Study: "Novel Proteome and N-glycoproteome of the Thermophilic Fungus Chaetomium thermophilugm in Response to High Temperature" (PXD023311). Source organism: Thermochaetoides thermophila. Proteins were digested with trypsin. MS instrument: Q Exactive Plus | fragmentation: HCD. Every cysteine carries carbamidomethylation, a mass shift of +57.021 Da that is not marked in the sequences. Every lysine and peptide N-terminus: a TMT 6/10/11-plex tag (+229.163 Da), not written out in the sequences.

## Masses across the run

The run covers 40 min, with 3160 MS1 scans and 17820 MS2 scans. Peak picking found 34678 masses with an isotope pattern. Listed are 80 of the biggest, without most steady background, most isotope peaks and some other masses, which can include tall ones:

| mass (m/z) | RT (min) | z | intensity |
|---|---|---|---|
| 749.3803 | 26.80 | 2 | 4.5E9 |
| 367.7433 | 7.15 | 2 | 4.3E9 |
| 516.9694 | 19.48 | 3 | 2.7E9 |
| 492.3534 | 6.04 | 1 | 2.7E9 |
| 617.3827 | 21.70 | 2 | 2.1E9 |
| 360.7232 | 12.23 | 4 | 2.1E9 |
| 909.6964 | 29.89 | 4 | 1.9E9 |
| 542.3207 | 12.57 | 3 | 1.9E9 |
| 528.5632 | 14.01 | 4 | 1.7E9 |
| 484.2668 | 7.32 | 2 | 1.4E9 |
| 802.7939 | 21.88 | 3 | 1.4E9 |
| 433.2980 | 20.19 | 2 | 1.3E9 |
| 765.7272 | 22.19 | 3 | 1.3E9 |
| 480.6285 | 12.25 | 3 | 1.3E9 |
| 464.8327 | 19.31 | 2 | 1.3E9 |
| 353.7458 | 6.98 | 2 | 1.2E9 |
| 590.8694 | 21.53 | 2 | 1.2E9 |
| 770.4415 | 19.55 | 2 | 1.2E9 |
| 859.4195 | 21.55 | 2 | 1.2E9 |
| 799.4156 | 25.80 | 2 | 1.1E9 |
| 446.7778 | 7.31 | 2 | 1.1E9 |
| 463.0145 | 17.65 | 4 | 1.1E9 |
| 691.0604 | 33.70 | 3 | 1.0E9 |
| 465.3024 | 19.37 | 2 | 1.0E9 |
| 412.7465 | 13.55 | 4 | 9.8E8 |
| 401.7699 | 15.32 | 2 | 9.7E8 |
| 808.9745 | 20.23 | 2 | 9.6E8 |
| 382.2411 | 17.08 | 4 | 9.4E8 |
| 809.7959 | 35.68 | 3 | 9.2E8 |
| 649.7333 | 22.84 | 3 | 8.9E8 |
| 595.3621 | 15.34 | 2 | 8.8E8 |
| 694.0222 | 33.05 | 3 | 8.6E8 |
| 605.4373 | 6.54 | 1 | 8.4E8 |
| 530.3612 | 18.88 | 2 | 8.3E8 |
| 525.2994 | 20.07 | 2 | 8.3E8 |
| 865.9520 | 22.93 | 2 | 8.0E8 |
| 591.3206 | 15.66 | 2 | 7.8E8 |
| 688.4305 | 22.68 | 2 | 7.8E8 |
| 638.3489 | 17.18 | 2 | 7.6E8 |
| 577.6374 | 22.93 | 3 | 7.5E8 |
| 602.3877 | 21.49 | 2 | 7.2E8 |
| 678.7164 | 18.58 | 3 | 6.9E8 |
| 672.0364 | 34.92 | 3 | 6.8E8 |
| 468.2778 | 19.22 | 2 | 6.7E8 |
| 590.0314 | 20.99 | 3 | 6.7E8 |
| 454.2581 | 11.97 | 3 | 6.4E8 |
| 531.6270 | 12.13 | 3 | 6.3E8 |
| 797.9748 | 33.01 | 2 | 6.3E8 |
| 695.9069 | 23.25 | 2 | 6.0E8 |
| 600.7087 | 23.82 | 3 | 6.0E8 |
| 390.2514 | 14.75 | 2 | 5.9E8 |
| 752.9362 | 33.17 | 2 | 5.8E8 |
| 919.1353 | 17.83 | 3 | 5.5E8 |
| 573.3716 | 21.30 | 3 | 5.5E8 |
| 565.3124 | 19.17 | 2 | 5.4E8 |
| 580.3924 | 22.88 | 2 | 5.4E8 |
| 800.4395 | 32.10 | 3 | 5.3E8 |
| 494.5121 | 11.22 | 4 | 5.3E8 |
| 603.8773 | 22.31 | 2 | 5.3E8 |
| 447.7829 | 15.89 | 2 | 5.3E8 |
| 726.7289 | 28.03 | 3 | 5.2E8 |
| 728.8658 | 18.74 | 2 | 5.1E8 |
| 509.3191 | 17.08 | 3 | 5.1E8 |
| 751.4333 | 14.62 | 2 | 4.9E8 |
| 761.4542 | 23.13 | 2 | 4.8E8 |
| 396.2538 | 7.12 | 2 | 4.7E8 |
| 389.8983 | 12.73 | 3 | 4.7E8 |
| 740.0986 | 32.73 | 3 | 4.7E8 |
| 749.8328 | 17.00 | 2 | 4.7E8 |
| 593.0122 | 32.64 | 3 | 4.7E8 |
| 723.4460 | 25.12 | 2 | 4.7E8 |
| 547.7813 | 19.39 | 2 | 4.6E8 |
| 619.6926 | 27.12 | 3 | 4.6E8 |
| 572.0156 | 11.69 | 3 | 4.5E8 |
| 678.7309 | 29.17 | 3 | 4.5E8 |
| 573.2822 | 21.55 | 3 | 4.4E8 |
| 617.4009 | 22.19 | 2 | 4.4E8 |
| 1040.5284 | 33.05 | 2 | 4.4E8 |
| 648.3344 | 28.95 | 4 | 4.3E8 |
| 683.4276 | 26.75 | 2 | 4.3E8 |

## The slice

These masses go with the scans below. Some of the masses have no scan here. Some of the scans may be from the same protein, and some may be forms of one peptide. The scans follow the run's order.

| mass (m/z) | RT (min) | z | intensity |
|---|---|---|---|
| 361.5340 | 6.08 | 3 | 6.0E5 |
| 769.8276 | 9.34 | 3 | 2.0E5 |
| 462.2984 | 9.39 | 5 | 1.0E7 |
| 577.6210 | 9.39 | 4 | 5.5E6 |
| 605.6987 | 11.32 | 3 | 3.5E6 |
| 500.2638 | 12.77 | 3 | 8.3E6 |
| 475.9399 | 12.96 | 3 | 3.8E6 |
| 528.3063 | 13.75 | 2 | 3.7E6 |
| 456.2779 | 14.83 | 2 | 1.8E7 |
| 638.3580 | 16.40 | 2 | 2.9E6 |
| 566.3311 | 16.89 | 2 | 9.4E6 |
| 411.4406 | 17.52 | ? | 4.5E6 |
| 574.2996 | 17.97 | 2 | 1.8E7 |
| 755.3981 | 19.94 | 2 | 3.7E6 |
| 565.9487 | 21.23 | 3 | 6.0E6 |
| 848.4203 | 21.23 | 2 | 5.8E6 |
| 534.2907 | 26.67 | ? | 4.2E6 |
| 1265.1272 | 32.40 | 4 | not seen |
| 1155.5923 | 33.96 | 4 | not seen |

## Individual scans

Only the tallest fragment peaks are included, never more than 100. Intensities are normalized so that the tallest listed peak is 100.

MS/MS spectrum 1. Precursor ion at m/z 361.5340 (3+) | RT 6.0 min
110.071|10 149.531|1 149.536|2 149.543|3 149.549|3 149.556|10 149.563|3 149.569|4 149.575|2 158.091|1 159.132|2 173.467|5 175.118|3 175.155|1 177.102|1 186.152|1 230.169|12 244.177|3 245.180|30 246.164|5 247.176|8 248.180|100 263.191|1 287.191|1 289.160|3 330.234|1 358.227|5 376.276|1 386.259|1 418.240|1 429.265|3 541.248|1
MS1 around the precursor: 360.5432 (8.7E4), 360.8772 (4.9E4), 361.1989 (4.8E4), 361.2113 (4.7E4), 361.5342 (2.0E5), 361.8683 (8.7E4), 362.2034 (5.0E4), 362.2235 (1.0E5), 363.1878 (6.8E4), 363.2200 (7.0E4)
Ions assigned: y1 +R at 175.118; y2 +N at 289.160; y4 +HD at 541.248; b1 +Q at 358.227; b2 +A at 429.265; y1-NH3 at 158.091; a1 at 330.234; imm. H at 110.071; cleaved tag at 230.169
Hits:
1. QAIHDNR (90%)
Protein: Uncharacterized protein (CTHT_0004500, G0RXW2, Chaetomium thermophilum)

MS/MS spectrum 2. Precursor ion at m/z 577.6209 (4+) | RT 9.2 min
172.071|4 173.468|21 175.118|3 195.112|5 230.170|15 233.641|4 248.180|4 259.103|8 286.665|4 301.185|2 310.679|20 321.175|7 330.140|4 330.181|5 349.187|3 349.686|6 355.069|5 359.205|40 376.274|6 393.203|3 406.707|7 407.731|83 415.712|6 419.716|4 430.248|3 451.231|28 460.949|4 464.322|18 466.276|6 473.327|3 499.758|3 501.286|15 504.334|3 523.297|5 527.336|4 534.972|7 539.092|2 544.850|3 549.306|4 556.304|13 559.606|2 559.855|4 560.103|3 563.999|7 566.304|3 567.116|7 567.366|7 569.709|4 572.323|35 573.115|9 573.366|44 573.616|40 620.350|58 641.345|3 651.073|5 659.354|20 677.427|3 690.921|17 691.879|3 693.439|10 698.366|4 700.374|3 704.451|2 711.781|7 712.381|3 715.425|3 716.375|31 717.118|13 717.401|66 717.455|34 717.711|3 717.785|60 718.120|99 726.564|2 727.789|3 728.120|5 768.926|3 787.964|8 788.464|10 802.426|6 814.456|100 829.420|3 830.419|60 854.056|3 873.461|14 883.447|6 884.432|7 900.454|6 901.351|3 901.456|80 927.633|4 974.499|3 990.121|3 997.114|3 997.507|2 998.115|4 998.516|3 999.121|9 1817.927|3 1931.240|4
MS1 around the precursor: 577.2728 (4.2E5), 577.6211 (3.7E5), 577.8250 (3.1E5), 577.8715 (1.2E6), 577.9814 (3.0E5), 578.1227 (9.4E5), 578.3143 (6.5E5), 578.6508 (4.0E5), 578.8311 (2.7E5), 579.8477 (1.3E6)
Ions assigned: y1 +K at 376.274; y4 +PPK at 927.633; y4 2+ at 464.322; y7 3+ +KPE at 504.334; y9 2+ +PV at 854.056; y9 3+ at 569.709; b3 2+ +SQR at 301.185; b8 2+ at 690.921; b8 3+ at 460.949; b10 2+ +PP at 787.964; prec-H2O 4+ at 573.115; prec-NH3 4+ at 573.366; cleaved tag at 230.170; prec-NH3 4+ 13C at 573.616; b10 2+ 13C at 788.464
Hits:
1. SQRPVKPEPPKK (85%)
Protein: Putative 60S ribosomal protein (CTHT_0070250, G0SHJ6, Chaetomium thermophilum)

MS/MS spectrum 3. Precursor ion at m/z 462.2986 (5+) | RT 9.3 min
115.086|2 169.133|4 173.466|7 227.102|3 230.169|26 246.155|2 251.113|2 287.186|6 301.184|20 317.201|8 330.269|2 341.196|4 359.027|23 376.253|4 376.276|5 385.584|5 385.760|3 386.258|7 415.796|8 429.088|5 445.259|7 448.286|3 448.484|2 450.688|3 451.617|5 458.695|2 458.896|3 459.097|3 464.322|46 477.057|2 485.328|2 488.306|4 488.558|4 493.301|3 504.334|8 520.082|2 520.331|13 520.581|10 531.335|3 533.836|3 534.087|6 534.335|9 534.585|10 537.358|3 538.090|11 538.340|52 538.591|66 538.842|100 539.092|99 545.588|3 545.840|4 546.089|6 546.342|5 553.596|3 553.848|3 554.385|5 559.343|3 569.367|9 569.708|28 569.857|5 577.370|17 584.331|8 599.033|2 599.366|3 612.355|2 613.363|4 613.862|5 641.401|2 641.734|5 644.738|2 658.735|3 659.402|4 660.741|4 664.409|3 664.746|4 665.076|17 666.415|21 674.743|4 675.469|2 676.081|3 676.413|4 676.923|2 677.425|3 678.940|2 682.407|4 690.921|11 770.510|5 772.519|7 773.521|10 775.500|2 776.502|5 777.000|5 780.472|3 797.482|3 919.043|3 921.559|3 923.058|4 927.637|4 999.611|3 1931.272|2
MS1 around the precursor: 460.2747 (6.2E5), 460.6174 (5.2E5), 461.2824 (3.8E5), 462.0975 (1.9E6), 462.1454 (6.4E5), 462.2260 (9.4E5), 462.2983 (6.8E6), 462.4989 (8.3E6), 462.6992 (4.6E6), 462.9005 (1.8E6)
Same neutral mass as scan 2, in a different charge state and at about the same time. Shared peaks include that scan's b3 2+, b8 2+, y1, y4, y4 2+, y7 3+ and y9 3+.
Ions assigned: y1 +K at 376.276; y3 2+ +PK at 415.796; y4 +P at 927.637; y4 2+ at 464.322; y6 2+ +PE at 577.370; y7 3+ +K at 504.334; y8 3+ +V at 537.358; y9 3+ +P at 569.708; b1 +S at 317.201; b2 +Q at 445.259; b3 2+ +R at 301.184; b5 +PV at 797.482; b6 3+ +K at 385.584; b8 2+ +PE at 690.921; b9 3+ +P at 493.301; b11 3+ +PK at 644.738; y5-NH3 2+ at 520.331; b3-NH3 at 584.331; b4-NH3 2+ at 341.196; b8-NH3 2+ at 682.407; prec-H2O 5+ at 458.695; prec-NH3 5+ at 458.896; PVK internal at 554.385; cleaved tag at 230.169; prec-NH3 5+ 13C at 459.097
Hits:
1. SQRPVKPEPPKK (99%)
Protein: Putative 60S ribosomal protein (CTHT_0070250, G0SHJ6, Chaetomium thermophilum)

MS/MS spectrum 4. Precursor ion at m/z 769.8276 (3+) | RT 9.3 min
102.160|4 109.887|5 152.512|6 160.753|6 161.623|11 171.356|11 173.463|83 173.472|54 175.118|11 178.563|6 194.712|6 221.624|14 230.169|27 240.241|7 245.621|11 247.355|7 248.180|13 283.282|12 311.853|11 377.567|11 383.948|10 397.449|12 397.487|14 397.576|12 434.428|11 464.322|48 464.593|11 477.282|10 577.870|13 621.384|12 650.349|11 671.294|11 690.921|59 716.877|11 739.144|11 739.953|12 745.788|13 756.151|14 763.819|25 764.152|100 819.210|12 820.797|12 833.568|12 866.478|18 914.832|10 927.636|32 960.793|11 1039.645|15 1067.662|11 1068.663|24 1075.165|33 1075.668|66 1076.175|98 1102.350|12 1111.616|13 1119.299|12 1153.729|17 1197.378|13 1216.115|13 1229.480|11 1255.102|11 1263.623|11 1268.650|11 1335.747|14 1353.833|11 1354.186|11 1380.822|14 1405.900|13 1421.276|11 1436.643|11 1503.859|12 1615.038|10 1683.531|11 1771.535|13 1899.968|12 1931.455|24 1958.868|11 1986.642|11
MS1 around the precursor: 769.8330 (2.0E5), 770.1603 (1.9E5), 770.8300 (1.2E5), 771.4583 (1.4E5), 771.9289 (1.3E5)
The same neutral mass as scan 3, at another charge and at about the same time. Recurring here: that scan's b8 2+, y4 and y4 2+.
Ions assigned: y4 at 927.636; y4 2+ at 464.322; y6 +PE at 1153.729; b6 2+ at 577.870; b8 +PE at 1380.822; b8 2+ at 690.921; y5-NH3 at 1039.645; prec-H2O 3+ at 763.819; prec-NH3 3+ at 764.152; cleaved tag at 230.169
Hits:
1. SQRPVKPEPPKK (60%)
Protein: Putative 60S ribosomal protein (CTHT_0070250, G0SHJ6, Chaetomium thermophilum), if the peptide is right

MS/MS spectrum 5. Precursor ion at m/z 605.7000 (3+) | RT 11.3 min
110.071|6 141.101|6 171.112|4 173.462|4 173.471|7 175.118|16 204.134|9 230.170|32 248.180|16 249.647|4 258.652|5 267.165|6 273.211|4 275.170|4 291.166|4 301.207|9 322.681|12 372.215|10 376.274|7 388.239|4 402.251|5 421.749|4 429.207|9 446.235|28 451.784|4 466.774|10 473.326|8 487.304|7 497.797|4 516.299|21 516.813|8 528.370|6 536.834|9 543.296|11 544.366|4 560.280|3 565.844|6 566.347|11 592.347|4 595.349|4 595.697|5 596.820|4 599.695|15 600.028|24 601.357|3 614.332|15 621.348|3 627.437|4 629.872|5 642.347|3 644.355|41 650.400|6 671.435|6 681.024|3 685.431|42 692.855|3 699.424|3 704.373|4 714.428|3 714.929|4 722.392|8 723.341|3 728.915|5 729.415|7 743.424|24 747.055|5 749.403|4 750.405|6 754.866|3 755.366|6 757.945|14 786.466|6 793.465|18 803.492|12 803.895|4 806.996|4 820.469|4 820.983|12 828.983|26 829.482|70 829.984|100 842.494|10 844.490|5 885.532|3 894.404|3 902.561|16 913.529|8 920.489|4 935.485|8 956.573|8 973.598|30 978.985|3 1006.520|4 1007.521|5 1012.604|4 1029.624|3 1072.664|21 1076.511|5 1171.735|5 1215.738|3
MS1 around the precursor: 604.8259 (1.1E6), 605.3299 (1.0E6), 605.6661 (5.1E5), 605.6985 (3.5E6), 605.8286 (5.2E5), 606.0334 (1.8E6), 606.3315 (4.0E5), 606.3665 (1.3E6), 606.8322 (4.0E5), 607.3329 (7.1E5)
Ions assigned: y1 +R at 175.118; y4 +PSS at 446.235; y5 +K at 803.492; y5 2+ at 402.251; y6 +V at 902.561; y6 2+ at 451.784; y7 +A at 973.598; y7 2+ at 487.304; y8 +V at 1072.664; y8 2+ at 536.834; y9 +V at 1171.735; y10 2+ +Q at 650.400; y11 2+ +Q at 714.428; y12 2+ +S at 757.945; b1 +A at 301.207; b2 +S at 388.239; b3 +Q at 516.299; b4 +Q at 644.355; b5 +V at 743.424; b6 +V at 842.494; b7 +A at 913.529; b8 +V at 1012.604; b9 2+ +K at 685.431; b12 2+ +PSS at 820.983; y4-NH3 at 429.207; y5-NH3 at 786.466; y6-NH3 at 885.532; y7-NH3 at 956.573; a1 at 273.211; prec-H2O 3+ at 599.695; prec-NH3 3+ at 600.028; VA internal at 171.112; AVK internal at 528.370; VAVK internal at 627.437; cleaved tag at 230.170; y11 2+ 13C at 714.929
Hits:
1. ASQQVVAVKPSSR (99%)
Protein: Dedicator of cytokinesis protein 1 (CTHT_0015580, G0S212, Chaetomium thermophilum)

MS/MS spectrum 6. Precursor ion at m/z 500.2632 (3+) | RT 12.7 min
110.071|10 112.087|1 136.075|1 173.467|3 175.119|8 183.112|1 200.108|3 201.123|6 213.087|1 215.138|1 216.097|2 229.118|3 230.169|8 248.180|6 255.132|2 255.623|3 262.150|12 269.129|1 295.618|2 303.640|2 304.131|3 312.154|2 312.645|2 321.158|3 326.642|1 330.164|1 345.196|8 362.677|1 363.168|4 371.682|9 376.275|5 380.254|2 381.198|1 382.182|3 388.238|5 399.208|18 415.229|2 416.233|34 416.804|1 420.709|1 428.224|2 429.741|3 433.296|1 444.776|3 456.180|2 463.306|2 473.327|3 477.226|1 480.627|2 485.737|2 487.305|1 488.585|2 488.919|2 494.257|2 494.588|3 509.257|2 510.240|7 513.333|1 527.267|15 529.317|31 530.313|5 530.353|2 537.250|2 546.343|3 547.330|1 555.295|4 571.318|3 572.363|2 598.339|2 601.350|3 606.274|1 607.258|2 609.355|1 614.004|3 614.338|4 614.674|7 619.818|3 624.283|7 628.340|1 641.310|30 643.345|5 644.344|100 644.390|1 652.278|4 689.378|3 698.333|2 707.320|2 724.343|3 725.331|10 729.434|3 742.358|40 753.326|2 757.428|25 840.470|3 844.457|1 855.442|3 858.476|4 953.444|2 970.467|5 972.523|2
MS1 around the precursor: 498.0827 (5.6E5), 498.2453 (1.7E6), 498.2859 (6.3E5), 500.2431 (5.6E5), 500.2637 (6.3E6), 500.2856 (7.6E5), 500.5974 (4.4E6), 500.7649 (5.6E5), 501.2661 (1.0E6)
Ions assigned: y1 +R at 175.119; y2 +S at 262.150; y3 +H at 399.208; y3 2+ at 200.108; y4 +Q at 527.267; y5 +N at 641.310; y5 2+ at 321.158; y6 +T at 742.358; y6 2+ at 371.682; y7 +L at 855.442; y7 2+ at 428.224; y8 +N[Deamidated] at 970.467; y8 2+ at 485.737; b1 +D at 345.196; b2 +A at 416.233; b3 +L at 529.317; b4 +N[Deamidated] at 644.344; b5 +L at 757.428; b6 +T at 858.476; b7 +N at 972.523; y3-H2O at 381.198; y3-NH3 at 382.182; y4-H2O at 509.257; y4-NH3 at 510.240; y4-H2O 2+ at 255.132; y4-NH3 2+ at 255.623; y5-NH3 at 624.283; y5-H2O 2+ at 312.154; y5-NH3 2+ at 312.645; y6-H2O at 724.343; y6-NH3 at 725.331; y6-H2O 2+ at 362.677; y6-NH3 2+ at 363.168; y8-NH3 at 953.444; y8-NH3 2+ at 477.226; b6-H2O at 840.470; a2 at 388.238; a5 at 729.434; prec-H2O 3+ at 494.257; prec-NH3 3+ at 494.588; LN[Deamidated]-CO internal at 201.123; LT internal at 215.138; TN internal at 216.097; LN[Deamidated] internal at 229.118; N[Deamidated]LT internal at 330.164; imm. H at 110.071; imm. R-NH3 at 112.087; cleaved tag at 230.169
Hits:
1. DALN[Deamidated]LTNQHSR (99%)
Protein: Putative 60S ribosomal protein (CTHT_0070250, G0SHJ6, Chaetomium thermophilum)

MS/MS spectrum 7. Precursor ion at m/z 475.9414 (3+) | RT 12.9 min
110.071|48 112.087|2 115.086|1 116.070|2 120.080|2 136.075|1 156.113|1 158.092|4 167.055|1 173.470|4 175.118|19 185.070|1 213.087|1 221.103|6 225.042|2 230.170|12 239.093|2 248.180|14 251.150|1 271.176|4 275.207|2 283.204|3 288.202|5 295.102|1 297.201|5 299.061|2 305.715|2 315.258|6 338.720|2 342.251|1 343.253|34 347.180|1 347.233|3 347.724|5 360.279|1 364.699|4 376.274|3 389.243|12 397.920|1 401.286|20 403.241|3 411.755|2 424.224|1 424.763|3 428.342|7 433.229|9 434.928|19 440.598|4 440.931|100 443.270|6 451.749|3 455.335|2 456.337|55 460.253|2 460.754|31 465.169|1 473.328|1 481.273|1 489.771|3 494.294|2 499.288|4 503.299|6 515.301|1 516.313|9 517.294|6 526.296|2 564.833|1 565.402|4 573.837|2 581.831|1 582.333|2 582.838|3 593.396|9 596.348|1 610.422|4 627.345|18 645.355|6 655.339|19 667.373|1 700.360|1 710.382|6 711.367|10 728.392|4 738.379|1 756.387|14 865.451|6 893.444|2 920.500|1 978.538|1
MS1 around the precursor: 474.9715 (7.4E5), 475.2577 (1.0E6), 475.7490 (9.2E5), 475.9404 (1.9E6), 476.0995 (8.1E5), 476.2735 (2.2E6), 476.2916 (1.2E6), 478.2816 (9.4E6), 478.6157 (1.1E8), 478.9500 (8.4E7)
Ions assigned: -
Hits: unknown

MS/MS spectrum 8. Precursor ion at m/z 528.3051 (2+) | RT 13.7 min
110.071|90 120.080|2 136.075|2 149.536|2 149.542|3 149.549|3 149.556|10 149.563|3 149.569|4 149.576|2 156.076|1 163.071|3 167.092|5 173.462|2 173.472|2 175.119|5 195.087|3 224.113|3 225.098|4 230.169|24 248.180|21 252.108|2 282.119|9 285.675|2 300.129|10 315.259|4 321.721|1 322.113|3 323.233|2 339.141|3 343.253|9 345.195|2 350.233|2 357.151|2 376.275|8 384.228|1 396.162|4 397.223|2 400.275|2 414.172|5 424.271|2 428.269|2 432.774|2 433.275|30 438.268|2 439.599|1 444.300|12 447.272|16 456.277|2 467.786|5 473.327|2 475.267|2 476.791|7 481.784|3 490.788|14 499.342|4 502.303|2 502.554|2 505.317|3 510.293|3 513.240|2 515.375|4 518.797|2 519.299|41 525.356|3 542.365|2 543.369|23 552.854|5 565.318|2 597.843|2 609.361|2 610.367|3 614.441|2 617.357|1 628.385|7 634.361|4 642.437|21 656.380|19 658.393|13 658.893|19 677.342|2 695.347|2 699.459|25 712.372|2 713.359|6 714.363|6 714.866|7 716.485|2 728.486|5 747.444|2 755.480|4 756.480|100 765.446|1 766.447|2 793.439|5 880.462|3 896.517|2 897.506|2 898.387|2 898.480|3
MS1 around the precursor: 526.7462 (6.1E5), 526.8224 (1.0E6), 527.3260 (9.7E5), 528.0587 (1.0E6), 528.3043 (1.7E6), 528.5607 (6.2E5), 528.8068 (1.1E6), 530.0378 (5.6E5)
Ions assigned: y2 +SG at 163.071; y3 +H at 300.129; y4 +G at 357.151; y5 +G at 414.172; y6 +V at 513.240; y8 +TV at 713.359; b1 +I at 343.253; b2 +T at 444.300; b3 +V at 543.369; b4 +V at 642.437; b5 +G at 699.459; b6 +G at 756.480; b7 2+ +H at 447.272; b8 2+ +S at 490.788; y3-H2O at 282.119; y4-H2O at 339.141; y5-H2O at 396.162; y8-H2O at 695.347; b3-H2O at 525.356; b7-H2O 2+ at 438.268; b8-H2O 2+ at 481.784; a1 at 315.259; a3 at 515.375; a4 at 614.441; a6 at 728.486; prec-H2O 2+ at 519.299; GH-CO internal at 167.092; GH internal at 195.087; HS internal at 225.098; GGH internal at 252.108; imm. H at 110.071; cleaved tag at 230.169
Hits:
1. ITVVGGHSG (99%)
Protein: Malate dehydrogenase (CTHT_0032190, G0S4Z3, Chaetomium thermophilum)

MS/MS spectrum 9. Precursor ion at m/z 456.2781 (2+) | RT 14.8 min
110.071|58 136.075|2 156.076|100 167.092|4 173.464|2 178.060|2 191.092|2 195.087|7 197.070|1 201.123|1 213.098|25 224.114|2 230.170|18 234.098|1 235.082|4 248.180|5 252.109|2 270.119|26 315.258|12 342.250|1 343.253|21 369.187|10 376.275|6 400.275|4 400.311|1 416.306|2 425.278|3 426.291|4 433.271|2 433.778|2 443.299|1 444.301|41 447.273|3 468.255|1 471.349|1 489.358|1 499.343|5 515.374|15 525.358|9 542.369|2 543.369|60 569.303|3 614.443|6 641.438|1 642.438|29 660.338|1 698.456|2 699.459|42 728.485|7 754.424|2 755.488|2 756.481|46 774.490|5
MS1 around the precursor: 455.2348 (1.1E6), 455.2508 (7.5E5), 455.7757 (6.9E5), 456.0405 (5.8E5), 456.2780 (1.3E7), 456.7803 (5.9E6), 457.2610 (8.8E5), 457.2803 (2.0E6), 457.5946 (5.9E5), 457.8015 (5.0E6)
Compared with scan 8, the neutral mass is about 144.05 Da lighter. Shared peaks include scan 8's b1, b2, b3, b4, b5 and b6. Moved by the same mass: scan 8's y3 to 156.076 (y1 here), y4 to 213.098 (y2 here), y5 to 270.119 (y3 here), y6 to 369.187 (y4 here), y8 to 569.303 (y6 here).
Ions assigned: y1 +H at 156.076; y2 +G at 213.098; y3 +G at 270.119; y4 +V at 369.187; y5 +V at 468.255; y6 +T at 569.303; b1 +I at 343.253; b2 +T at 444.301; b3 +V at 543.369; b4 +V at 642.438; b5 +G at 699.459; b6 +G at 756.481; y2-H2O at 195.087; y3-H2O at 252.109; b2-H2O at 426.291; b3-H2O at 525.358; a1 at 315.258; a2 at 416.306; a3 at 515.374; a4 at 614.443; a6 at 728.485; prec-H2O 2+ at 447.273; TV internal at 201.123; imm. H at 110.071; cleaved tag at 230.170
Hits:
1. ITVVGGH (99%)
Protein: Malate dehydrogenase (CTHT_0032190, G0S4Z3, Chaetomium thermophilum)

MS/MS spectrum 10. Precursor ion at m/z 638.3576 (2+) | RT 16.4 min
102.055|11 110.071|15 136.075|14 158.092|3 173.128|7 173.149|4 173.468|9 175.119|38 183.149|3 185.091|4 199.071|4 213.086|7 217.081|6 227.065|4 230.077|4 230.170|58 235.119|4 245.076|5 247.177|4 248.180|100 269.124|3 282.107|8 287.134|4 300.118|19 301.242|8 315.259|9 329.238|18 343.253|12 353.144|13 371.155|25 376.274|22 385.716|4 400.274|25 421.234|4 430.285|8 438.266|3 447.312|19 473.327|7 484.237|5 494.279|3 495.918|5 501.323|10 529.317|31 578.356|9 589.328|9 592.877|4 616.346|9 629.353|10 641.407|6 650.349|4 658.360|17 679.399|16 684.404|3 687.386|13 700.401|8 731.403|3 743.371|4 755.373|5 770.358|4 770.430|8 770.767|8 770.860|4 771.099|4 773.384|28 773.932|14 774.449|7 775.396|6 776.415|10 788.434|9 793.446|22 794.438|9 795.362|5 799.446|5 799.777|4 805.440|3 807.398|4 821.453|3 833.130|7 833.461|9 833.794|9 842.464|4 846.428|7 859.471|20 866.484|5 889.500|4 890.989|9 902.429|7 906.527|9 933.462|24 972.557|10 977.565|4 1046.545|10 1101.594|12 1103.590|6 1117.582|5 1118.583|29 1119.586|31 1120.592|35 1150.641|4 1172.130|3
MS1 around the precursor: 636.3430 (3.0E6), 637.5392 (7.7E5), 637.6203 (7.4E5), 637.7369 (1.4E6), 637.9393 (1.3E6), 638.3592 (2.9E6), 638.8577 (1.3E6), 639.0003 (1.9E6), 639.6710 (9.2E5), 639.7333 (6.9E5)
Ions assigned: y1 +R at 175.119; y5 at 589.328; y7 +GE at 775.396; y8 +A at 846.428; y9 +S at 933.462; b1 +L at 343.253; b2 +S at 430.285; b3 +A at 501.323; b5 +GE at 687.386; b6 +T at 788.434; b7 +A at 859.471; b8 +L at 972.557; b9 +E at 1101.594; y1-NH3 at 158.092; y2-NH3 at 287.134; b6-H2O at 770.430; a1 at 315.259; a3 at 473.327; prec-H2O 2+ at 629.353; imm. E at 102.055; cleaved tag at 230.170
Hits:
1. LSAGETALER (99%)
Protein: Dedicator of cytokinesis protein 1 (CTHT_0015580, G0S212, Chaetomium thermophilum)

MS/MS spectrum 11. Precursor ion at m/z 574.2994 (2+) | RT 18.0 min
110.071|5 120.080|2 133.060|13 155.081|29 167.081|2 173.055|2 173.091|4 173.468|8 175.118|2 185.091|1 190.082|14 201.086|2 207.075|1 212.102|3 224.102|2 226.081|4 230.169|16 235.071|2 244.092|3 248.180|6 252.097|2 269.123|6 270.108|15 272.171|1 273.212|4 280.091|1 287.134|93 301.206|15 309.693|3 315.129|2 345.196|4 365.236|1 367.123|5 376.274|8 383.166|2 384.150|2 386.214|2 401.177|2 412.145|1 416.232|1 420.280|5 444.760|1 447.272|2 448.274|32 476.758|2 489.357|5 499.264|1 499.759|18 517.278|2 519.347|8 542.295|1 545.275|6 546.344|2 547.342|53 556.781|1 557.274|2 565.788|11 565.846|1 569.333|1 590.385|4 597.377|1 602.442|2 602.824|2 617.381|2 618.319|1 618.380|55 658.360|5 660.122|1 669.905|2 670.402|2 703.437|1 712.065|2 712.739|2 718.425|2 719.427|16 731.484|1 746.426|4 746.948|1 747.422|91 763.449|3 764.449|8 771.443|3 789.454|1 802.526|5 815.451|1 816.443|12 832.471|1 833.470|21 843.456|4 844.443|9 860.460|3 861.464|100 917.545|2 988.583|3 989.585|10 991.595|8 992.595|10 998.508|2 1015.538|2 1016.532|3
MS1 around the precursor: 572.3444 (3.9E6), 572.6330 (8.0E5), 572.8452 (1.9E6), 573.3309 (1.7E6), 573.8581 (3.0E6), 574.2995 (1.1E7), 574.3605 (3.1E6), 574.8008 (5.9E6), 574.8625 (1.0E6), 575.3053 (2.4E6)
Ions assigned: y1 +N at 133.060; y2 +G at 190.082; y3 +P at 287.134; y4 +N at 401.177; b1 +A at 301.206; b2 +F at 448.274; b3 +V at 547.342; b4 +A at 618.380; b5 +Q[Deamidated] at 747.422; b6 +N at 861.464; b8 +PG at 1015.538; y2-NH3 at 173.055; y3-H2O at 269.123; y3-NH3 at 270.108; y4-H2O at 383.166; y4-NH3 at 384.150; b6-H2O at 843.456; b6-NH3 at 844.443; b8-NH3 at 998.508; a1 at 273.212; a2 at 420.280; a3 at 519.347; a4 at 590.385; a5 at 719.427; a6 at 833.470; prec-NH3 2+ at 565.788; PG internal at 155.081; AQ[Deamidated]-CO internal at 173.091; AQ[Deamidated] internal at 201.086; NP internal at 212.102; Q[Deamidated]N internal at 244.092; AQ[Deamidated]N internal at 315.129; imm. F at 120.080; cleaved tag at 230.169
Hits:
1. AFVAQ[Deamidated]NPGN (99%)
Protein: Malate dehydrogenase (CTHT_0032190, G0S4Z3, Chaetomium thermophilum)

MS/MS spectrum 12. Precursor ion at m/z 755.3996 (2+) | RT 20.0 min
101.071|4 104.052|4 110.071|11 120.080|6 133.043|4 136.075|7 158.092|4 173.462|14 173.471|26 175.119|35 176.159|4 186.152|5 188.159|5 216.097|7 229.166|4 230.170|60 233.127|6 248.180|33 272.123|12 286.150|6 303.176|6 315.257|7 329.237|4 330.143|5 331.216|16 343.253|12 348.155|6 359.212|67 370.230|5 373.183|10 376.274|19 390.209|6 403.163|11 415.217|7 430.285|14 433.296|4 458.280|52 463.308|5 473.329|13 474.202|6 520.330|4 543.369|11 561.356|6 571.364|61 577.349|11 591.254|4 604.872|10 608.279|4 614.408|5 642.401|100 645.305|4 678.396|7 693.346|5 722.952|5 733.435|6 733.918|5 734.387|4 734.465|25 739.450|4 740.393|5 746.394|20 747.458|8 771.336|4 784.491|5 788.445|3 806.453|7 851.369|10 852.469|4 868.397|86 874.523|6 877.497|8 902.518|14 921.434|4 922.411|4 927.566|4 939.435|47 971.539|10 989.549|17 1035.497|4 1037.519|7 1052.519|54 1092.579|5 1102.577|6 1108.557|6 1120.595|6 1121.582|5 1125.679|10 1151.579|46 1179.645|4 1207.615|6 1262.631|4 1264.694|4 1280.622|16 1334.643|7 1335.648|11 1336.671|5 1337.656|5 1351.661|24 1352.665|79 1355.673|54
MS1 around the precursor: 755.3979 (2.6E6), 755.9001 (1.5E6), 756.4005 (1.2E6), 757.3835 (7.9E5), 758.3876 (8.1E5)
Ions assigned: y1 +R at 175.119; y2 +Q at 303.176; y3 +S at 390.209; y5 +SM at 608.279; y6 +Y at 771.336; y7 +P at 868.397; y8 +A at 939.435; y9 +L at 1052.519; y10 +V at 1151.579; b1 +E at 359.212; b2 +V at 458.280; b3 +L at 571.364; b4 +A at 642.401; b5 +P at 739.450; b6 +Y at 902.518; b7 +S at 989.549; b8 +M at 1120.595; b9 +S at 1207.615; y1-NH3 at 158.092; y2-NH3 at 286.150; y3-NH3 at 373.183; y5-NH3 at 591.254; y7-NH3 at 851.369; y8-H2O at 921.434; y8-NH3 at 922.411; y9-NH3 at 1035.497; b7-H2O at 971.539; b8-H2O at 1102.577; a1 at 331.216; a2 at 430.285; a3 at 543.369; a4 at 614.408; a6 at 874.523; prec-H2O 2+ at 746.394; SQ internal at 216.097; PYS-H2O internal at 330.143; PYS internal at 348.155; imm. Q at 101.071; imm. M at 104.052; imm. Y at 136.075; cleaved tag at 230.170
Hits:
1. EVLAPYSMSQR (99%)
Protein: Phosphatidylethanolamine N-methyltransferase (CTHT_0033810, G0S5W0, Chaetomium thermophilum)

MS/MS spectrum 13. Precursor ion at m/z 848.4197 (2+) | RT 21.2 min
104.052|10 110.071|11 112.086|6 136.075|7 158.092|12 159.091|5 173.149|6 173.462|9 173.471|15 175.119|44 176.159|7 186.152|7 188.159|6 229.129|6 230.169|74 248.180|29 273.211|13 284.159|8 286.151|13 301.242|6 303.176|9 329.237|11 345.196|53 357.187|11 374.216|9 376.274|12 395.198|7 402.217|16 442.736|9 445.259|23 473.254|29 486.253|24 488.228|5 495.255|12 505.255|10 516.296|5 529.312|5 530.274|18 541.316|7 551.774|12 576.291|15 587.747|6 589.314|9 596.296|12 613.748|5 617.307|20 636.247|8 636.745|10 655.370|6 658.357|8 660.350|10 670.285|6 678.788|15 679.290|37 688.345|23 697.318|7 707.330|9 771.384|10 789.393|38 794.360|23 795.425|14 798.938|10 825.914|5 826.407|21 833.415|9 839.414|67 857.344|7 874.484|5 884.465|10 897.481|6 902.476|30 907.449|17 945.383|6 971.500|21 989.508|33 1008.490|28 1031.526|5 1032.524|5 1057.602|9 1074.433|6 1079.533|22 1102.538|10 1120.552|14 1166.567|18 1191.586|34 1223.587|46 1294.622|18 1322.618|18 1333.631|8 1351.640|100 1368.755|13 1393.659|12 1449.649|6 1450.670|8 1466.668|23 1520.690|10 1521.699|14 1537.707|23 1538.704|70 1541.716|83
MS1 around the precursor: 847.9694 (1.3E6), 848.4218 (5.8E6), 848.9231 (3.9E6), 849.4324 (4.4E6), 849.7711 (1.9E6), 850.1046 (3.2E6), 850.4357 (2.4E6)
Ions assigned: y1 +R at 175.119; y3 +GA at 303.176; y4 +A at 374.216; y5 +M at 505.255; y6 +A at 576.291; y7 +M at 707.330; y8 +S at 794.360; y9 +L at 907.449; y10 +T at 1008.490; y11 +A at 1079.533; y12 +S at 1166.567; y13 +G at 1223.587; y14 +A at 1294.622; y15 +G at 1351.640; b1 +D at 345.196; b2 +G at 402.217; b3 +A at 473.254; b4 +G at 530.274; b5 +S at 617.307; b6 +A at 688.345; b7 +T at 789.393; b8 +L at 902.476; b9 +S at 989.508; b10 +M at 1120.552; b11 +A at 1191.586; b12 +M at 1322.618; b13 +A at 1393.659; b14 +G at 1450.670; y1-NH3 at 158.092; y2-NH3 at 229.129; y3-NH3 at 286.151; y4-NH3 at 357.187; y5-NH3 at 488.228; y15-H2O at 1333.631; b7-H2O at 771.384; b8-H2O at 884.465; b9-H2O at 971.500; b10-H2O at 1102.538; a3 at 445.259; a5 at 589.314; a6 at 660.350; a8 at 874.484; prec-H2O 2+ at 839.414; imm. M at 104.052; imm. R-NH3 at 112.086; cleaved tag at 230.169
Hits:
1. DGAGSATLSMAMAGAR (99%)
Protein: Malate dehydrogenase (CTHT_0032190, G0S4Z3, Chaetomium thermophilum)

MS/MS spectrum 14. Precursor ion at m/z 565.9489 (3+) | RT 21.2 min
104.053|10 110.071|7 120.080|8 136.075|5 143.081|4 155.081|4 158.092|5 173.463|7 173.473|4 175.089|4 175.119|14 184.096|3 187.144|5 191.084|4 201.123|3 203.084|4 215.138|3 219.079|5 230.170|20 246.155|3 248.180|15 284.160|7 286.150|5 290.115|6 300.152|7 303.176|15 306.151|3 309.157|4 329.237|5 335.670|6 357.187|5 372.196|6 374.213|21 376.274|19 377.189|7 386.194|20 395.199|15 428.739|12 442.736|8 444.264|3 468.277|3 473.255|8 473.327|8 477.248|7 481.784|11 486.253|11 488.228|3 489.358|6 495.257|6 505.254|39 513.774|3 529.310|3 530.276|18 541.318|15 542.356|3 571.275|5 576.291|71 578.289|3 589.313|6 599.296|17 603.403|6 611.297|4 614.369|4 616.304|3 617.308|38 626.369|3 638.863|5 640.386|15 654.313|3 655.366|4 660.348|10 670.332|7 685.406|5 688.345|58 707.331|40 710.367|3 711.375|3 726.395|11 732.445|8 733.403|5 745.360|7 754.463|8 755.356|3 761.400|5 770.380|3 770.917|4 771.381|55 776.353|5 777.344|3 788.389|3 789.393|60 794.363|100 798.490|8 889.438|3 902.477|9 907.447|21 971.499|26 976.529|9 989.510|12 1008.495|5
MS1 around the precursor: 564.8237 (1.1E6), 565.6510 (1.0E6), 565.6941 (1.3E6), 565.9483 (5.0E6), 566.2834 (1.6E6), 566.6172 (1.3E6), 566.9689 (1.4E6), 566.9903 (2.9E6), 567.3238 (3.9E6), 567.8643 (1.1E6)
The same neutral mass as scan 13, at another charge and at about the same time. The peaks in common include that scan's y3, y4, y5, y6, y7, y8, y9 and y10.
Ions assigned: y1 +R at 175.119; y2 +A at 246.155; y3 +G at 303.176; y4 +A at 374.213; y5 +M at 505.254; y6 +A at 576.291; y7 +M at 707.331; y8 +S at 794.363; y9 +L at 907.447; y10 +T at 1008.495; b3 +DGA at 473.255; b4 +G at 530.276; b5 +S at 617.308; b6 +A at 688.345; b7 +T at 789.393; b8 +L at 902.477; b9 +S at 989.510; y1-NH3 at 158.092; y3-NH3 at 286.150; y4-NH3 at 357.187; y5-NH3 at 488.228; y8-H2O at 776.353; y8-NH3 at 777.344; y9-H2O at 889.438; b5-H2O at 599.296; b6-H2O at 670.332; b7-H2O at 771.381; b9-H2O at 971.499; a5 at 589.313; a6 at 660.348; a7 at 761.400; MA-CO internal at 175.089; TL-CO internal at 187.144; SM-CO internal at 191.084; LS internal at 201.123; MA internal at 203.084; TL internal at 215.138; SM internal at 219.079; SMA internal at 290.115; imm. M at 104.053; cleaved tag at 230.170
Hits:
1. DGAGSATLSMAMAGAR (99%)
Protein: Malate dehydrogenase (CTHT_0032190, G0S4Z3, Chaetomium thermophilum)

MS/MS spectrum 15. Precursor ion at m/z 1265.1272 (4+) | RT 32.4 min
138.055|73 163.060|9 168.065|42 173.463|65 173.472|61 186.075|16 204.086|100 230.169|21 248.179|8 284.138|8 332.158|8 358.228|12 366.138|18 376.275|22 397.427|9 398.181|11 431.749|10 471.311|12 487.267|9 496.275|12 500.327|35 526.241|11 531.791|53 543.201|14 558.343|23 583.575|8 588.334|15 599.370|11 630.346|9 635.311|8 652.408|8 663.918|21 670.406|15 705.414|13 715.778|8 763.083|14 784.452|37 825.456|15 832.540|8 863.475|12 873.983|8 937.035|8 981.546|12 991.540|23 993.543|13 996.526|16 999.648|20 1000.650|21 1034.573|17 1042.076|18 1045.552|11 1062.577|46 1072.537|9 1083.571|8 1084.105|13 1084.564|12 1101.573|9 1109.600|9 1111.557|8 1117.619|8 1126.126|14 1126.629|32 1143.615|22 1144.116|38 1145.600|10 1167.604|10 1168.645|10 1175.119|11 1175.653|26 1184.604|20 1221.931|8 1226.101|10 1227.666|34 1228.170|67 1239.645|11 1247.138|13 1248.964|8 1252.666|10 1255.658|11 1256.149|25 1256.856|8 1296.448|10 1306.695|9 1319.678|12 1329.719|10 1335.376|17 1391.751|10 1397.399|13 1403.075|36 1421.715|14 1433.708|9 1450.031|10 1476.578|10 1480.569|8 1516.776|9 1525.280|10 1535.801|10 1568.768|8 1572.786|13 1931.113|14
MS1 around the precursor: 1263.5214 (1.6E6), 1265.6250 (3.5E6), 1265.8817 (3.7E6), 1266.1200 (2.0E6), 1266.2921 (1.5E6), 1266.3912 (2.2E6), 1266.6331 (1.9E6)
Ions assigned: y1 +K at 376.275; y12 2+ at 981.546; y13 2+ +Q at 1045.552; y14 2+ +Q at 1109.600; y16 2+ +YE at 1255.658; y17 2+ +Q at 1319.678; b1 +Q at 358.228; b2 +L at 471.311; b3 +Q at 599.370; b4 +A at 670.406; b5 +N at 784.452; b7 +PD at 996.526; b8 +S at 1083.571; b9 +T at 1184.604; y5-H2O 2+ at 558.343; y16-NH3 2+ at 1247.138; b4-H2O at 652.408; cleaved tag at 230.169; y16 2+ 13C at 1256.149
Hits:
1. QLQANPDSTPSDNEPWNQPAQYEQQAELAWEEKDWVK (90%)
Protein: Mitochondrial import inner membrane translocase subunit TIM54 (CTHT_0034980, G0S6N2, Chaetomium thermophilum)

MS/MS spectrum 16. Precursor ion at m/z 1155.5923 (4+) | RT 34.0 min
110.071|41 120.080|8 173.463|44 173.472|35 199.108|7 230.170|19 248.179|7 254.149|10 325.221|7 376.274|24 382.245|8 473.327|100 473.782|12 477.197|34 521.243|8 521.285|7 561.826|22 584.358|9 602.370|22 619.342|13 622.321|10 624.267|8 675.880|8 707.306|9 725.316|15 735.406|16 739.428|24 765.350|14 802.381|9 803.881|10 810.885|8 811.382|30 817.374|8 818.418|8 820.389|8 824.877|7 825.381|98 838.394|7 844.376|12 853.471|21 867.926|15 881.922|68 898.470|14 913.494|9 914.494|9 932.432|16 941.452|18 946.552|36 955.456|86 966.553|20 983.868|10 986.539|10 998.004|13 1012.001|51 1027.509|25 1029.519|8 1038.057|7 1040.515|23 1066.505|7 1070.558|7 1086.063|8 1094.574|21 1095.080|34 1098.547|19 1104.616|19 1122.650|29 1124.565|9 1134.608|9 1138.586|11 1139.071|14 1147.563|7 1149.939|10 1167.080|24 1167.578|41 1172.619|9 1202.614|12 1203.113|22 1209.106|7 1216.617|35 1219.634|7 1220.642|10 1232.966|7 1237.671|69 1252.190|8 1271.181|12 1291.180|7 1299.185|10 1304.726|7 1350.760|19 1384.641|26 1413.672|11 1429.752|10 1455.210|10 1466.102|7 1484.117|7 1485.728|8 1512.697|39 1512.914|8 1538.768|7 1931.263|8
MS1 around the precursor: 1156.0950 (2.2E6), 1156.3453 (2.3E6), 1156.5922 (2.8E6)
Ions assigned: y1 +K at 376.274; y2 +P at 473.327; y3 +E at 602.370; y4 +H at 739.428; y5 +N at 853.471; y6 +I at 966.553; y8 +GV at 1122.650; y8 2+ at 561.826; y9 +N[Deamidated] at 1237.671; y9 2+ at 619.342; y10 +I at 1350.760; y10 2+ at 675.880; y17 2+ at 1094.574; y19 2+ +GV at 1172.619; y22 2+ +GPV at 1299.185; b3 +FMN at 622.321; b4 +L at 735.406; b5 +Y at 898.470; b6 +E at 1027.509; b7 +A at 1098.547; b11 at 1384.641; b12 +Q at 1512.697; b13 2+ +H at 825.381; b14 2+ +L at 881.922; b15 2+ +F at 955.456; b16 2+ +I at 1012.001; b17 2+ +G at 1040.515; b20 2+ +PVG at 1167.080; b21 2+ +V at 1216.617; y3-H2O at 584.358; y9-NH3 at 1220.642; y17-NH3 2+ at 1086.063; a7 at 1070.558; PT internal at 199.108; GPV internal at 254.149; PTYD internal at 477.197; PTYDF internal at 624.267; PTYDFT internal at 725.316; imm. H at 110.071; imm. F at 120.080; cleaved tag at 230.170; y17 2+ 13C at 1095.080; b20 2+ 13C at 1167.578
Hits:
1. FMNLYEAGGGDQHLFIGPVGVPTYDFTLIN[Deamidated]GVINHEPK (99%)
Protein: WSC domain-containing protein (CTHT_0037010, G0S7P0, Chaetomium thermophilum)

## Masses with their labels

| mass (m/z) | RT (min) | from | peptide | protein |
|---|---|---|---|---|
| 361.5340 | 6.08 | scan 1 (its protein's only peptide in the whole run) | QAIHDNR | Uncharacterized protein (G0RXW2) (rests on one peptide) |
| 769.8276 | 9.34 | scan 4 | SQRPVKPEPPKK (uncertain) | Putative 60S ribosomal protein (G0SHJ6), if the peptide is right |
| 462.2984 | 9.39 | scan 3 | SQRPVKPEPPKK | Putative 60S ribosomal protein (G0SHJ6) |
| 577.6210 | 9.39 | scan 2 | SQRPVKPEPPKK | Putative 60S ribosomal protein (G0SHJ6) |
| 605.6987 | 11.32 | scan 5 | ASQQVVAVKPSSR | Dedicator of cytokinesis protein 1 (G0S212) |
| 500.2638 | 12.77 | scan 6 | DALN[Deamidated]LTNQHSR | Putative 60S ribosomal protein (G0SHJ6) |
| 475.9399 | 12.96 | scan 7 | not assigned | - |
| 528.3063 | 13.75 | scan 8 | ITVVGGHSG | Malate dehydrogenase (G0S4Z3) |
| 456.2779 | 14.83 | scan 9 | ITVVGGH | Malate dehydrogenase (G0S4Z3) |
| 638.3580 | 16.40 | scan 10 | LSAGETALER | Dedicator of cytokinesis protein 1 (G0S212) |
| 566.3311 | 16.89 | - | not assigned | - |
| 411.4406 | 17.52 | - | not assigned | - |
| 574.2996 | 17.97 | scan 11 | AFVAQ[Deamidated]NPGN | Malate dehydrogenase (G0S4Z3) |
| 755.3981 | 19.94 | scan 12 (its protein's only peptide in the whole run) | EVLAPYSMSQR | Phosphatidylethanolamine N-methyltransferase (G0S5W0) (rests on one peptide) |
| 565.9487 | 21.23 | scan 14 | DGAGSATLSMAMAGAR | Malate dehydrogenase (G0S4Z3) |
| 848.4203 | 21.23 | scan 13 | DGAGSATLSMAMAGAR | Malate dehydrogenase (G0S4Z3) |
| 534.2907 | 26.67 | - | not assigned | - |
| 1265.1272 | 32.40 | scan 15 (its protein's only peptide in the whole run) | QLQANPDSTPSDNEPWNQPAQYEQQAELAWEEKDWVK | Mitochondrial import inner membrane translocase subunit TIM54 (G0S6N2) (rests on one peptide) |
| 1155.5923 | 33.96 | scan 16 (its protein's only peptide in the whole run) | FMNLYEAGGGDQHLFIGPVGVPTYDFTLIN[Deamidated]GVINHEPK | WSC domain-containing protein (G0S7P0) (rests on one peptide) |

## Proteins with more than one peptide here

- Scans 2, 3 and 6: 2 peptides of Putative 60S ribosomal protein (CTHT_0070250, G0SHJ6, Chaetomium thermophilum). These scans cover residues 31-41 and 121-132 of its 147 residues. Scan 4 may belong here too.
- Scans 5 and 10: 2 peptides of Dedicator of cytokinesis protein 1 (CTHT_0015580, G0S212, Chaetomium thermophilum). These scans cover residues 384-396 and 1683-1692 of its 2104 residues.
- Scans 8, 9, 11, 13 and 14: 4 peptides of Malate dehydrogenase (CTHT_0032190, G0S4Z3, Chaetomium thermophilum). These scans cover residues 190-198, 235-250 and 328-336 of its 336 residues.